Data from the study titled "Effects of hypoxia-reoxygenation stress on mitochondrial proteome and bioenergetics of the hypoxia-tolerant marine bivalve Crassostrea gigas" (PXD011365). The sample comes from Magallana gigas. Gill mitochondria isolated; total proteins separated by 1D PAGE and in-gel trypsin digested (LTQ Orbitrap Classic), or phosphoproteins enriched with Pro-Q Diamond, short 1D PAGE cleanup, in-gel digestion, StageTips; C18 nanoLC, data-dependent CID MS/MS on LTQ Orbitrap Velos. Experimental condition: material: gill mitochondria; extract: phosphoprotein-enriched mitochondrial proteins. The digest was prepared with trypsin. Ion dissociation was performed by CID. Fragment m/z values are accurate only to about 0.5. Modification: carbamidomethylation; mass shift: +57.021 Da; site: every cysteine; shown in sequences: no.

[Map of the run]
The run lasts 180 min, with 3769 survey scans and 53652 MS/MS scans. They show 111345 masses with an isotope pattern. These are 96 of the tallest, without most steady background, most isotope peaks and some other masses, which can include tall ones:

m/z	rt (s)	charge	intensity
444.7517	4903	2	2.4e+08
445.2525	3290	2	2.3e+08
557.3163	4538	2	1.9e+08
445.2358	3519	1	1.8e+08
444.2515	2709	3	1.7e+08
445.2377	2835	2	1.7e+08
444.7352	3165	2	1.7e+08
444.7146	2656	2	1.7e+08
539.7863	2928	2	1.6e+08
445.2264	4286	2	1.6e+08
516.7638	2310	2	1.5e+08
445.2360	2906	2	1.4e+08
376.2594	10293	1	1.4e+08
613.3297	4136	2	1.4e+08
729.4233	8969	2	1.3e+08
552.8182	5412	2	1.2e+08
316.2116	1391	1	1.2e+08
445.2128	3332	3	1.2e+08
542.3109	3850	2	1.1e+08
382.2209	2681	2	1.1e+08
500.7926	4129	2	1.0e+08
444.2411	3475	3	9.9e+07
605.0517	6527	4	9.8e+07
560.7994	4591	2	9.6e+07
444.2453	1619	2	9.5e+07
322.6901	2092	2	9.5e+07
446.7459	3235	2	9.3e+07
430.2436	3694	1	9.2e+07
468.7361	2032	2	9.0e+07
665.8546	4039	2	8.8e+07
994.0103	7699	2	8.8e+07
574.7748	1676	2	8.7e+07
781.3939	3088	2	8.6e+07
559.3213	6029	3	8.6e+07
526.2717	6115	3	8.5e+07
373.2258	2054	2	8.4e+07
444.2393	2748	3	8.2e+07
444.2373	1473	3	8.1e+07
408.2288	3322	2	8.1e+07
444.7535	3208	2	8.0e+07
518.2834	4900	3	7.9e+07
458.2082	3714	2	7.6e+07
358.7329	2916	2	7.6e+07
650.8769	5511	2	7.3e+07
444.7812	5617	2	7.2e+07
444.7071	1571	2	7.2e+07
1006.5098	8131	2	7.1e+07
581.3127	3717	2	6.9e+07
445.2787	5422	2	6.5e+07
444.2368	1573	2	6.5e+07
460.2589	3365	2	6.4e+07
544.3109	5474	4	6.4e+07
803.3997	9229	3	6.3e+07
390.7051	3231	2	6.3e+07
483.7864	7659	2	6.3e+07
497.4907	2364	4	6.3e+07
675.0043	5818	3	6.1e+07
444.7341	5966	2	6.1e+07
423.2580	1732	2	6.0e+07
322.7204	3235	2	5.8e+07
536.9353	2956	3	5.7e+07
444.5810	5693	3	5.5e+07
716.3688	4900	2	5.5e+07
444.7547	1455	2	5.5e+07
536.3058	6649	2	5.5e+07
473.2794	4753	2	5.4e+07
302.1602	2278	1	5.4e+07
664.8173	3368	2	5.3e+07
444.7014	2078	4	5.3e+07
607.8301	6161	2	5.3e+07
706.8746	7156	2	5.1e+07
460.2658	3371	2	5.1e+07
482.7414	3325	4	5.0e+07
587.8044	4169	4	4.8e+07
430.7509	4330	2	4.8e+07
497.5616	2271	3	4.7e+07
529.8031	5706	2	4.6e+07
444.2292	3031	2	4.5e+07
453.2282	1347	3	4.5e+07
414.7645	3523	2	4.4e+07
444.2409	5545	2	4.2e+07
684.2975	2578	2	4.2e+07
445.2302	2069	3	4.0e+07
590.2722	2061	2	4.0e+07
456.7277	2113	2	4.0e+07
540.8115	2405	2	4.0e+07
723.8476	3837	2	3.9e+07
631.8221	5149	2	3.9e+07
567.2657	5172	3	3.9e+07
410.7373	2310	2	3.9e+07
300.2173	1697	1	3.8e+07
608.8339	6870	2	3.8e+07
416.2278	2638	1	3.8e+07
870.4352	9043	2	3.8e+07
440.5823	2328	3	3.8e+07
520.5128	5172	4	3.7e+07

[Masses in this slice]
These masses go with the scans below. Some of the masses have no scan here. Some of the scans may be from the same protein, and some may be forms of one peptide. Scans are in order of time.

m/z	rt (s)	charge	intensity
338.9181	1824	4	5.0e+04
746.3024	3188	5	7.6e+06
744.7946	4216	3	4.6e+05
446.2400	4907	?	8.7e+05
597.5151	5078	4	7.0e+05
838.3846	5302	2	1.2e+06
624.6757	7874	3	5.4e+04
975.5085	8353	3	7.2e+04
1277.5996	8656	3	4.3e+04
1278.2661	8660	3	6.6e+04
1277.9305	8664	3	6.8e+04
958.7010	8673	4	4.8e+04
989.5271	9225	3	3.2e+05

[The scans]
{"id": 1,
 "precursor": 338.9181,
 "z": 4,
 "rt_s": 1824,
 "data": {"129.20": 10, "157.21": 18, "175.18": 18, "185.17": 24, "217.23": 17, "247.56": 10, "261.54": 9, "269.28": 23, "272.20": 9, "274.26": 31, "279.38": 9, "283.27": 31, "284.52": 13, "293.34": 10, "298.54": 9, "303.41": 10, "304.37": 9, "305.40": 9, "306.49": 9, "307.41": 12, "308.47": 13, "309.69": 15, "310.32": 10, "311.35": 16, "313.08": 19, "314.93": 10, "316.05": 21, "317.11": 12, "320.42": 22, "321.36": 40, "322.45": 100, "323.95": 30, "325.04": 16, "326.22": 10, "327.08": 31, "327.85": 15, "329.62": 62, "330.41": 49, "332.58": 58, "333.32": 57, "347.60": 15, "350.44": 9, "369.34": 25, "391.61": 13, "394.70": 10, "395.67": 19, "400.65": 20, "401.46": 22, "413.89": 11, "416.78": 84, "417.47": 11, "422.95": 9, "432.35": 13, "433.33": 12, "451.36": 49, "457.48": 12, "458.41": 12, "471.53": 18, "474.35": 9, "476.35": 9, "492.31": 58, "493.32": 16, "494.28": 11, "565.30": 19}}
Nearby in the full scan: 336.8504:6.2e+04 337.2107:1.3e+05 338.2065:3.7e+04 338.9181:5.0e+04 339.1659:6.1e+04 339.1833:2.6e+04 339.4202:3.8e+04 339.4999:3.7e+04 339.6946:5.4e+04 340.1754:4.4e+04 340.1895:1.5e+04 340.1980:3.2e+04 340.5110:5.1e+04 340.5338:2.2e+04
Interpreted peaks: no ion series assigned
Rank 1: unknown

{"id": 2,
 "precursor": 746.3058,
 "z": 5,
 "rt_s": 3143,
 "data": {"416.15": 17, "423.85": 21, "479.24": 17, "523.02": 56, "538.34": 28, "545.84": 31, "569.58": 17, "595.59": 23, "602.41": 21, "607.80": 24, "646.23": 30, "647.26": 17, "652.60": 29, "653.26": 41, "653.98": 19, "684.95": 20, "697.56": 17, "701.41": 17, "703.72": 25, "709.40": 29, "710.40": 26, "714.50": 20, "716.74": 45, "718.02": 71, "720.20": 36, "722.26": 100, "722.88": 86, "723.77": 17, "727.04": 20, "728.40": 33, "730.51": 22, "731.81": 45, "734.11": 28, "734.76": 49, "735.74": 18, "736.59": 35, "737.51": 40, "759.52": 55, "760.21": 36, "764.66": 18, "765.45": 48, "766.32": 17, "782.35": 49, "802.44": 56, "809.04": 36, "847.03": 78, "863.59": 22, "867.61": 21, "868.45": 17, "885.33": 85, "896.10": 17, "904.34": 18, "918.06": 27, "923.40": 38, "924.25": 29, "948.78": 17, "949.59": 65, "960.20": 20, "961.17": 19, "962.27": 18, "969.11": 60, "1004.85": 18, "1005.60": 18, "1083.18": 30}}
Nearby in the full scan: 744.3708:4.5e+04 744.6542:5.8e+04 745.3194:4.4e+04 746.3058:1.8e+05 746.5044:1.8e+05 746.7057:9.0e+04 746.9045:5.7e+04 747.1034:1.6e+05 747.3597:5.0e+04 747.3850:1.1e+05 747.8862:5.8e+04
Interpreted peaks: no ion series assigned
Rank 1: unknown

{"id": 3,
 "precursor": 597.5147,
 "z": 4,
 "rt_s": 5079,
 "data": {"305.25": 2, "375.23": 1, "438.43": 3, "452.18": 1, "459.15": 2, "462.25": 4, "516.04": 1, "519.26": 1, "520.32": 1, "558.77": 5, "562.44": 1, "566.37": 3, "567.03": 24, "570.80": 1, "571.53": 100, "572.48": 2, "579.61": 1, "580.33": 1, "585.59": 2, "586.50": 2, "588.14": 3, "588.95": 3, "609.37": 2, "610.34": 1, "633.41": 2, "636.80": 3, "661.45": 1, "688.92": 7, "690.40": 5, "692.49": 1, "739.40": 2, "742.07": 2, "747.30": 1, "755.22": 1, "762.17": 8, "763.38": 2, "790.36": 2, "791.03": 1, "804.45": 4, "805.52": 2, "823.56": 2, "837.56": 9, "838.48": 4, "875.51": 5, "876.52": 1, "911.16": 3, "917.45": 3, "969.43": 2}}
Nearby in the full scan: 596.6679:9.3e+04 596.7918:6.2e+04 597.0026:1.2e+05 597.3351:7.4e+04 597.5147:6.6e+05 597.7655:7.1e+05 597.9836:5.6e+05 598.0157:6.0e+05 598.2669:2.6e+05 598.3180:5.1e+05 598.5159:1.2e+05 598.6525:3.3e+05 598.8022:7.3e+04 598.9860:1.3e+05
Interpreted peaks:
| m/z | ion |
|---|---|
| 567.03 | y5 |
| 571.53 | b9²⁺ |
| 837.56 | b13-H2O²⁺ |
| 911.16 | b14²⁺ |
Rank 1: AYHEFESNYCRAYEIGSYK
Estimated probability: 55%
Other contenders: something unlisted (45%)

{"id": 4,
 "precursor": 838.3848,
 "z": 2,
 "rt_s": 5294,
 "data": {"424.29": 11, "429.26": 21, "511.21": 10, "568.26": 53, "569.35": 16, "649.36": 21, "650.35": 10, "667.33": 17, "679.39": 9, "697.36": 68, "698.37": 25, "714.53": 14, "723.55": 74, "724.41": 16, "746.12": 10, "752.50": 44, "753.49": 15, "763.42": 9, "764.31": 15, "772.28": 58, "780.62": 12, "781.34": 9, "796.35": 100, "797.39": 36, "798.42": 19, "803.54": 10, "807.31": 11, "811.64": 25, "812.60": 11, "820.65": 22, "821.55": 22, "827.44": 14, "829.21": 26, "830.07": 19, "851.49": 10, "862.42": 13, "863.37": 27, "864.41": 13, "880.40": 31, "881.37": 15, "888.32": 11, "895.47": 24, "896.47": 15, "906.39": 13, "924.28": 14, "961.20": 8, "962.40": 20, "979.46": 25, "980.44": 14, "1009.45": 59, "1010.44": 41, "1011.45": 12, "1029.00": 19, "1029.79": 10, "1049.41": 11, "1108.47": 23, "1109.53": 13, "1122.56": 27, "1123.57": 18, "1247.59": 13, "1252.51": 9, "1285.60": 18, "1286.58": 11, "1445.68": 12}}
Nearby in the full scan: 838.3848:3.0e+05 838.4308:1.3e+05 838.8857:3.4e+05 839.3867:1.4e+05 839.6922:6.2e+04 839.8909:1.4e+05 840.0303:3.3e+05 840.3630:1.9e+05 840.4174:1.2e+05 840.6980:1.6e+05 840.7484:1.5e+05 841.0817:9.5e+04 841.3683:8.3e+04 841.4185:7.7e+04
Interpreted peaks:
| m/z | ion |
|---|---|
| 649.36 | b5 |
| 650.35 | b5+i |
| 780.62 | y12²⁺ |
| 829.21 | precursor-H2O²⁺ |
| 1009.45 | y8-NH3 |
| 1010.44 | y8-NH3+i |
| 1122.56 | y9-NH3 |
Rank 1: DICFIGCEQYKNK as its M+1 isotope
Estimated probability: 55%
Other contenders: DLKCDYTLSEEFR (15%); something unlisted (30%)

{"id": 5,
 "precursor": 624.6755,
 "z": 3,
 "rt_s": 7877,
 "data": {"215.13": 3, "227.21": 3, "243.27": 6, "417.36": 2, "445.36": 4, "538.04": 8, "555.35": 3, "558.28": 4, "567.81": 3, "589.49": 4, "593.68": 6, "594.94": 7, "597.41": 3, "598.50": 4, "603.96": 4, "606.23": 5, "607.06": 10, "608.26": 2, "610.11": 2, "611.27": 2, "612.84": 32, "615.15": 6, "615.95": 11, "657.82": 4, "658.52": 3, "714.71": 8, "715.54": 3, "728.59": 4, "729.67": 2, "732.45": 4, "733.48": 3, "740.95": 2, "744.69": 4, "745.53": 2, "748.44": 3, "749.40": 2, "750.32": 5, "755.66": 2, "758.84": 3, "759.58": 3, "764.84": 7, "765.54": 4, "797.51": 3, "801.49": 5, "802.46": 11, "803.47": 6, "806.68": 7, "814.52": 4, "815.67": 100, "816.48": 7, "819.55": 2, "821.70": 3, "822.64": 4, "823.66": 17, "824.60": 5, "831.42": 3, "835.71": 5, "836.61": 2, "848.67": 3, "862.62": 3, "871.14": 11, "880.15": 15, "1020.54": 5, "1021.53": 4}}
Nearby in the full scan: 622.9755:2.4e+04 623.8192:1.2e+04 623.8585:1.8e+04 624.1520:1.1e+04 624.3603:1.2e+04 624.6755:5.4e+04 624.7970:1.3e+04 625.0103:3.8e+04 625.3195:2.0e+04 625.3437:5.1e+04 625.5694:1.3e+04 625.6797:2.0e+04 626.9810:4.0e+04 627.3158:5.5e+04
Interpreted peaks:
| m/z | ion |
|---|---|
| 215.13 | a2 |
| 243.27 | b2 |
| 445.36 | b4 |
| 558.28 | b5 |
| 612.84 | b11-H2O²⁺ |
| 714.71 | y12²⁺ |
| 732.45 | y6 |
| 733.48 | y6+i |
| 815.67 | y14²⁺ |
| 831.42 | y7 |
| 871.14 | y15-H2O²⁺ |
| 880.15 | y15²⁺ |
Rank 1: IETTLEILQVTAEHFK
Estimated probability: 99%

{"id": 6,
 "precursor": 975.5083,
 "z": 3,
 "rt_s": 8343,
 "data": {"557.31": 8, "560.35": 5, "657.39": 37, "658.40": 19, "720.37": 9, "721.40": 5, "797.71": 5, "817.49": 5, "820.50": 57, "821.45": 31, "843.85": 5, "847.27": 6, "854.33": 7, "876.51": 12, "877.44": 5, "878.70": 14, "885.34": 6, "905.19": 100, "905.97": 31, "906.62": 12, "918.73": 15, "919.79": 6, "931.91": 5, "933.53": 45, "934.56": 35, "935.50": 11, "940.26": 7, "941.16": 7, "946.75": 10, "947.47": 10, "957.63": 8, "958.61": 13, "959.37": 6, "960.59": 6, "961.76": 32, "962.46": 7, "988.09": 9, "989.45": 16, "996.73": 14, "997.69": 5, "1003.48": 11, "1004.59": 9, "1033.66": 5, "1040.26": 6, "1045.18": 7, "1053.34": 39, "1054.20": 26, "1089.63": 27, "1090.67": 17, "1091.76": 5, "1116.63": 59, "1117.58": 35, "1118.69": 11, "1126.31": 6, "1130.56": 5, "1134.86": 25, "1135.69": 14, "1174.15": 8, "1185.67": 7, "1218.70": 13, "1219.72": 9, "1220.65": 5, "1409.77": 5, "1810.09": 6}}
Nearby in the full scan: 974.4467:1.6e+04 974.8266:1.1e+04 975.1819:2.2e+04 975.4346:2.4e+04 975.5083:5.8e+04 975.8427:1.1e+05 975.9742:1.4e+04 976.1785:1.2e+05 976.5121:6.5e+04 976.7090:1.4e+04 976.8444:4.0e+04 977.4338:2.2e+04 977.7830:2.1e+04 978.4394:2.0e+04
Interpreted peaks:
| m/z | ion |
|---|---|
| 557.31 | b5 |
| 560.35 | y6 |
| 657.39 | y7 |
| 658.40 | y7+i |
| 817.49 | b7 |
| 820.50 | y8 |
| 821.45 | y8+i |
| 876.51 | a8 |
| 905.19 | y17²⁺ |
| 918.73 | b16²⁺ |
| 933.53 | y9 |
| 946.75 | b17²⁺ |
| 961.76 | y18²⁺ |
| 996.73 | b18²⁺ |
| 1003.48 | b9 |
| 1004.59 | b9+i |
| 1053.34 | b19²⁺ |
| 1089.63 | y11 |
| 1090.67 | y11+i |
| 1116.63 | b10 |
| 1117.58 | b10+i |
| 1134.86 | b20²⁺ |
| 1174.15 | b21-H2O²⁺ |
| 1185.67 | a11 |
| 1218.70 | y12 |
| 1219.72 | y12+i |
Rank 1: KLEDAPYSVIPYGCIEGVIYPAGATLK
Estimated probability: 99%

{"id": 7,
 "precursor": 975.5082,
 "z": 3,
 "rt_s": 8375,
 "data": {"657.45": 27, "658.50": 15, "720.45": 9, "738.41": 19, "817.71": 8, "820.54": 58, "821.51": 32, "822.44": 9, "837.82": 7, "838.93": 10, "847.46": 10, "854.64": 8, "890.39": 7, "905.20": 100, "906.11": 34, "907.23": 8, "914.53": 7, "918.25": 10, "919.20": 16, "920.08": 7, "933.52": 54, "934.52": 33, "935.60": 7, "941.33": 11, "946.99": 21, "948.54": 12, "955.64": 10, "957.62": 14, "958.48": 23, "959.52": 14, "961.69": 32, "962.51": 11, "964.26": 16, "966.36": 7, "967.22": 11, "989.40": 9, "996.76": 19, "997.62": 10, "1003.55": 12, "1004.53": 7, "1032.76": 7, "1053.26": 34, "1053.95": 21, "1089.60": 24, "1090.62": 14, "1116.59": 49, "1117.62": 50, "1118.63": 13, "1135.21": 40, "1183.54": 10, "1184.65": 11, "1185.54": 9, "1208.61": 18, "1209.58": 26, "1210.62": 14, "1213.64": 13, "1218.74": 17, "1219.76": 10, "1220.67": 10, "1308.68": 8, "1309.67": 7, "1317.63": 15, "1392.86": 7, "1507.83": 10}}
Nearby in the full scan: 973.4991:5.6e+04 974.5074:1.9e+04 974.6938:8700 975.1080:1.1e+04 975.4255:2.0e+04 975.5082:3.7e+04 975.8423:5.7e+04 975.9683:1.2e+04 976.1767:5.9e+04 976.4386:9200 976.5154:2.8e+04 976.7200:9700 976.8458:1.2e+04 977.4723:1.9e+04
The same precursor as scan 6. Recurring here: that scan's b19²⁺, y7, y8, y9, y11, y12, y17²⁺ and y18²⁺.
Interpreted peaks:
| m/z | ion |
|---|---|
| 657.45 | y7 |
| 658.50 | y7+i |
| 820.54 | y8 |
| 821.51 | y8+i |
| 847.46 | y16-H2O²⁺ |
| 905.20 | y17²⁺ |
| 933.52 | y9 |
| 934.52 | y9+i |
| 946.99 | b17²⁺ |
| 961.69 | y18²⁺ |
| 996.76 | b18²⁺ |
| 1003.55 | b9 |
| 1004.53 | b9+i |
| 1032.76 | y10 |
| 1053.26 | b19²⁺ |
| 1089.60 | y11 |
| 1090.62 | y11+i |
| 1116.59 | b10 |
| 1184.65 | y22²⁺ |
| 1213.64 | b11 |
| 1218.74 | y12 |
| 1219.76 | y12+i |
Rank 1: KLEDAPYSVIPYGCIEGVIYPAGATLK
Estimated probability: 99%

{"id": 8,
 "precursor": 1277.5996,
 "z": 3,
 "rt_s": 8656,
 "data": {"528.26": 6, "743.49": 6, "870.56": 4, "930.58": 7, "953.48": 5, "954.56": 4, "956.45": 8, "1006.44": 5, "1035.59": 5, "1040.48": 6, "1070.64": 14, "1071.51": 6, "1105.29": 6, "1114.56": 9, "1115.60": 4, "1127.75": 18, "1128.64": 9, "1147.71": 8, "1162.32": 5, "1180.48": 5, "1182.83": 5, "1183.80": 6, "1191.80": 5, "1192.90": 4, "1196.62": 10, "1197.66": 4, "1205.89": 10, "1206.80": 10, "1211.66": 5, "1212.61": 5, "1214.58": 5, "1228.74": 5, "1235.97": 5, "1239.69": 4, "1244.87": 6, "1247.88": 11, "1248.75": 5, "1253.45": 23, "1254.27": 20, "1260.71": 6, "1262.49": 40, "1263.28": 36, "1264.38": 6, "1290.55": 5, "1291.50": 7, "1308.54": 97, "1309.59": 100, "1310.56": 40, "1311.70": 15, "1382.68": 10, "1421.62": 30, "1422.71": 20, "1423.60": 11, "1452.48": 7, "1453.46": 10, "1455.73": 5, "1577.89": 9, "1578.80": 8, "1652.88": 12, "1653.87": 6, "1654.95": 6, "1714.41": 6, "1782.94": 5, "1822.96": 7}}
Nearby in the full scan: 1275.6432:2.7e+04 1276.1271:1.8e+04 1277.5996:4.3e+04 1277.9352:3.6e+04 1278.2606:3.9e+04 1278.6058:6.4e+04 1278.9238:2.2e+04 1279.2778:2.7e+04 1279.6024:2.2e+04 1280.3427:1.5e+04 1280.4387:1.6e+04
Interpreted peaks:
| m/z | ion |
|---|---|
| 528.26 | b5 |
| 743.49 | b7 |
| 953.48 | b9 |
| 956.45 | b17²⁺ |
| 1040.48 | b10 |
| 1114.56 | y9 |
| 1115.60 | y9+i |
| 1127.75 | b20²⁺ |
| 1196.62 | b22-H2O²⁺ |
| 1205.89 | b22²⁺ |
| 1211.66 | y10 |
| 1212.61 | y10+i |
| 1262.49 | b23²⁺ |
| 1290.55 | y11-H2O |
| 1291.50 | y11-NH3 |
| 1308.54 | y11 |
| 1309.59 | y11+i |
| 1421.62 | y12 |
| 1422.71 | y12+i |
| 1577.89 | y14 |
| 1578.80 | y14+i |
| 1782.94 | b16 |
Rank 1: PSIDDSKPISWAEQVEQVEDGVLPPSSEQYDEEK
Estimated probability: 90%

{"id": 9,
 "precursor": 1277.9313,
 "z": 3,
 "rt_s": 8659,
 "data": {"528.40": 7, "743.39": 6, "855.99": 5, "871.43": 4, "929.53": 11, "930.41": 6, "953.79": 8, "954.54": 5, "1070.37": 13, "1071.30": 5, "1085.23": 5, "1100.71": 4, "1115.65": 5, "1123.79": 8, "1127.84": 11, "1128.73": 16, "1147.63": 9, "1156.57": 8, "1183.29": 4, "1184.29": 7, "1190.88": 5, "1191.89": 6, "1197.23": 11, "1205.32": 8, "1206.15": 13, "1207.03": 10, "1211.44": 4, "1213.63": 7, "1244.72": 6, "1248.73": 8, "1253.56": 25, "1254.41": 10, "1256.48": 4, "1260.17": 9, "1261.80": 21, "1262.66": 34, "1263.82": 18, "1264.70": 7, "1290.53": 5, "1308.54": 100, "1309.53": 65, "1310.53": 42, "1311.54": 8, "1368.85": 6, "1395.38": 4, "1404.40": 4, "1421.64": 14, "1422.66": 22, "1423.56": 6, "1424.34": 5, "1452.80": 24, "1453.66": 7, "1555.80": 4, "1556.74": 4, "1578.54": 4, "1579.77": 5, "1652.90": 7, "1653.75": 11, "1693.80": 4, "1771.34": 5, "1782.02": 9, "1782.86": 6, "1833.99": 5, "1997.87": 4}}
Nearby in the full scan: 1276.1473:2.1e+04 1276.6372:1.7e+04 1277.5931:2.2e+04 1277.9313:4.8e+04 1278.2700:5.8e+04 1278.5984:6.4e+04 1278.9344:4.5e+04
Interpreted peaks:
| m/z | ion |
|---|---|
| 528.40 | b5 |
| 743.39 | b7 |
| 1070.37 | b19²⁺ |
| 1127.84 | b20²⁺ |
| 1205.32 | b22²⁺ |
| 1211.44 | y10 |
| 1253.56 | b23-NH3²⁺ or b23-H2O²⁺ |
| 1290.53 | y11-H2O |
| 1308.54 | y11 |
| 1309.53 | y11+i |
| 1421.64 | y12 |
| 1653.75 | b15 |
| 1833.99 | b33-H2O²⁺ |
Rank 1: PSIDDSKPISWAEQVEQVEDGVLPPSSEQYDEEK as its M+1 isotope
Estimated probability: 40%
Other contenders: PSIDDSKPISWAEQVEQ(+0.98)VEDGVLPPSSEQYDEEK (25%); PSIDDSKPISWAEQ(+0.98)VEQVEDGVLPPSSEQYDEEK (10%); something unlisted (25%)

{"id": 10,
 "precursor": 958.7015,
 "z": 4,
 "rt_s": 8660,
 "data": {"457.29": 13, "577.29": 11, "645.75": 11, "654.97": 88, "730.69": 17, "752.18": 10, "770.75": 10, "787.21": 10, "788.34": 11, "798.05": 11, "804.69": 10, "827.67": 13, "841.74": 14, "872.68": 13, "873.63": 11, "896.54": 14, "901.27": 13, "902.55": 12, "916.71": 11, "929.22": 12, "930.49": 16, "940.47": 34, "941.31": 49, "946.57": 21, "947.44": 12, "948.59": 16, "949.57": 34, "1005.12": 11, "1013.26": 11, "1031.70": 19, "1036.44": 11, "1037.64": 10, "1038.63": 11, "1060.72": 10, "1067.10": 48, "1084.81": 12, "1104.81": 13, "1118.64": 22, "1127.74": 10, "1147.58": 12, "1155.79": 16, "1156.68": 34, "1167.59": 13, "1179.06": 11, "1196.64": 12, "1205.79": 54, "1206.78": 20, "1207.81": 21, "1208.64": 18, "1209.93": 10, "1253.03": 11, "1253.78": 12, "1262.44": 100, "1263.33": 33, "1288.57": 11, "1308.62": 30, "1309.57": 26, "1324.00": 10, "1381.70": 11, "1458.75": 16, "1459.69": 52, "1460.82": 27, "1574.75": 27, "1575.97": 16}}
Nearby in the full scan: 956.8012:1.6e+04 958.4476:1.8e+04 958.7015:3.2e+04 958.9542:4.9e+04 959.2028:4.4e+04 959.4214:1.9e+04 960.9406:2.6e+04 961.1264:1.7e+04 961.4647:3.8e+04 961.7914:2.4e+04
Interpreted peaks:
| m/z | ion |
|---|---|
| 654.97 | y11²⁺ |
| 827.67 | b15²⁺ |
| 940.47 | y7 |
| 1118.64 | b20-H2O²⁺ |
| 1127.74 | b20²⁺ |
| 1196.64 | b22-H2O²⁺ |
| 1205.79 | b22²⁺ |
| 1262.44 | b23²⁺ |
| 1308.62 | y11 |
| 1309.57 | y11+i |
| 1574.75 | b29²⁺ |
Rank 1: PSIDDSKPISWAEQVEQVEDGVLPPSSEQYDEEK as its M+1 isotope
Estimated probability: 60%
Other contenders: something unlisted (40%)

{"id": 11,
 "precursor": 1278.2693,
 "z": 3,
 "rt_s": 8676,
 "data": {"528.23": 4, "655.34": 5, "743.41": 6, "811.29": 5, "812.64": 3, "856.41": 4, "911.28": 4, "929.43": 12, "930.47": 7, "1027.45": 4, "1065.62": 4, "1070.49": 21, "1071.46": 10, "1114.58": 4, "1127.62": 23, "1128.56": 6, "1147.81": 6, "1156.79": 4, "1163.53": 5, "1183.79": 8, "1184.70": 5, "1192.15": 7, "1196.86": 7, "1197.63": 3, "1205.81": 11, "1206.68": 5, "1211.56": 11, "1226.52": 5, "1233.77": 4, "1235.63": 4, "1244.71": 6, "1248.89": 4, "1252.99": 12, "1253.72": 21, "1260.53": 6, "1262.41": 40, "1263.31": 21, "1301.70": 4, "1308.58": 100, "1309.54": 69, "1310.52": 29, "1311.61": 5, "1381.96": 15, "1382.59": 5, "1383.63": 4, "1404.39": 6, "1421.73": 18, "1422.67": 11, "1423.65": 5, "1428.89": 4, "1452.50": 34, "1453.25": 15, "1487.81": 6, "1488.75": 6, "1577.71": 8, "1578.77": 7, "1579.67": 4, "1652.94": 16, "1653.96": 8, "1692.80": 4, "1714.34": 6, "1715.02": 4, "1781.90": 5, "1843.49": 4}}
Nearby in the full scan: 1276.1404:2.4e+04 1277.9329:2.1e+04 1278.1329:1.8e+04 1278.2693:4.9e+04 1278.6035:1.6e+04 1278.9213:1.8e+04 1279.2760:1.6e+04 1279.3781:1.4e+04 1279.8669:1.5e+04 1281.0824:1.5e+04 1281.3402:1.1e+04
Interpreted peaks:
| m/z | ion |
|---|---|
| 528.23 | b5 |
| 743.41 | b7 |
| 811.29 | y6 |
| 1027.45 | y8 |
| 1070.49 | b19²⁺ |
| 1114.58 | y9 |
| 1127.62 | b20²⁺ |
| 1205.81 | b22²⁺ |
| 1211.56 | y10 |
| 1226.52 | b11 |
| 1262.41 | b23²⁺ |
| 1301.70 | b24-H2O²⁺ |
| 1308.58 | y11 |
| 1309.54 | y11+i |
| 1421.73 | y12 |
| 1422.67 | y12+i |
| 1577.71 | y14 |
| 1578.77 | y14+i |
| 1692.80 | y15 |
Rank 1: PSIDDSKPISWAEQVEQVEDGVLPPSSEQYDEEK as its M+2 isotope
Estimated probability: 65%
Other contenders: PSIDDSKPISWAEQVEQ(+0.98)VEDGVLPPSSEQYDEEK as its M+1 isotope (15%); PSIDDSKPISWAEQ(+0.98)VEQVEDGVLPPSSEQYDEEK as its M+1 isotope (10%)

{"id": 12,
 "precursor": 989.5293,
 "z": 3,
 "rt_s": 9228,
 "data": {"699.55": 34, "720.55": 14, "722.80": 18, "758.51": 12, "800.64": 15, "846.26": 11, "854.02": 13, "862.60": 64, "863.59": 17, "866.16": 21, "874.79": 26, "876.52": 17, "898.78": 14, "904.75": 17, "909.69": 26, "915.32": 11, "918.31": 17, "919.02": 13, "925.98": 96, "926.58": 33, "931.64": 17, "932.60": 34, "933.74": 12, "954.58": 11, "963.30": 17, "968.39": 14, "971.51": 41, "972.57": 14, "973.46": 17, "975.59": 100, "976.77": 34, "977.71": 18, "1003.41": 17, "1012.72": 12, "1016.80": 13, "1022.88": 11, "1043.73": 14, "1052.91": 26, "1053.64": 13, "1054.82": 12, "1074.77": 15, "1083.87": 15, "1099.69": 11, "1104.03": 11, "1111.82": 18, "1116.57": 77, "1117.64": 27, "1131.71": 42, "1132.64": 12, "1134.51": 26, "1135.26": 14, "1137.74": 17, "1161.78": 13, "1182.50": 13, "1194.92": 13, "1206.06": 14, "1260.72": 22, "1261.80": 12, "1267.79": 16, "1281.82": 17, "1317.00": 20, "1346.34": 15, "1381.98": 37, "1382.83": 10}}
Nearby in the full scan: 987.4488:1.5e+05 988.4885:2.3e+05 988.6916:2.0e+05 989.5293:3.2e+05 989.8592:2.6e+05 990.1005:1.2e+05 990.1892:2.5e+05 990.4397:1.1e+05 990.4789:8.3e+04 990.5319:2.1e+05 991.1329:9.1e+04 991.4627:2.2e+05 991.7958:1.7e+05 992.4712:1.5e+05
Interpreted peaks:
| m/z | ion |
|---|---|
| 699.55 | y7 |
| 854.02 | b15²⁺ |
| 862.60 | y8 |
| 863.59 | y8+i |
| 925.98 | y17²⁺ |
| 975.59 | y9 |
| 976.77 | y9+i |
| 1003.41 | b9 |
| 1074.77 | y10 |
| 1116.57 | b10 |
| 1117.64 | b10+i |
| 1131.71 | y11 |
| 1132.64 | y11+i |
| 1134.51 | b20²⁺ |
| 1260.72 | y12 |
| 1261.80 | y12+i |
Rank 1: KLEDAPYSVIPYGCIEGVIYPAVATLK
Estimated probability: 90%

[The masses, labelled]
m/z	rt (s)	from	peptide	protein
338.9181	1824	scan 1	unlabelled	-
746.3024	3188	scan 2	unlabelled	-
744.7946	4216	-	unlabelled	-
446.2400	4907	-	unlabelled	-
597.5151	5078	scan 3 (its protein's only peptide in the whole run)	AYHEFESNYCRAYEIGSYK (uncertain)	G-protein coupled receptor GRL101 (K1QI33), if the peptide is right (rests on one peptide)
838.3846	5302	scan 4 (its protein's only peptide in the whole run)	DICFIGCEQYKNK as its M+1 isotope (uncertain)	Calx-beta domain-containing protein (A0A8W8IBB6), if the peptide is right (rests on one peptide)
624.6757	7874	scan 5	IETTLEILQVTAEHFK	Ig-like domain-containing protein (A0A8W8MCK3)
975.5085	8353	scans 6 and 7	KLEDAPYSVIPYGCIEGVIYPAGATLK	a variant or close relative of RING-type E3 ubiquitin transferase (K1R9W0)
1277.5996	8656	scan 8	PSIDDSKPISWAEQVEQVEDGVLPPSSEQYDEEK	Eukaryotic translation initiation factor 3 subunit G (A0A8W8L3F3)
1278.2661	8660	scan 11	PSIDDSKPISWAEQVEQVEDGVLPPSSEQYDEEK as its M+2 isotope (uncertain)	Eukaryotic translation initiation factor 3 subunit G (A0A8W8L3F3)
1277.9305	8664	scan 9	PSIDDSKPISWAEQVEQVEDGVLPPSSEQYDEEK as its M+1 isotope (only a guess)	Eukaryotic translation initiation factor 3 subunit G (A0A8W8L3F3), if the peptide is right
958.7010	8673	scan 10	PSIDDSKPISWAEQVEQVEDGVLPPSSEQYDEEK as its M+1 isotope (uncertain)	Eukaryotic translation initiation factor 3 subunit G (A0A8W8L3F3), if the peptide is right
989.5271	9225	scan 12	KLEDAPYSVIPYGCIEGVIYPAVATLK	RING-type E3 ubiquitin transferase (K1R9W0)

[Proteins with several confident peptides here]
- Scans 6, 7 and 12: 2 peptides of RING-type E3 ubiquitin transferase (CGI_10007125, K1R9W0, Magallana gigas) or of its close relatives.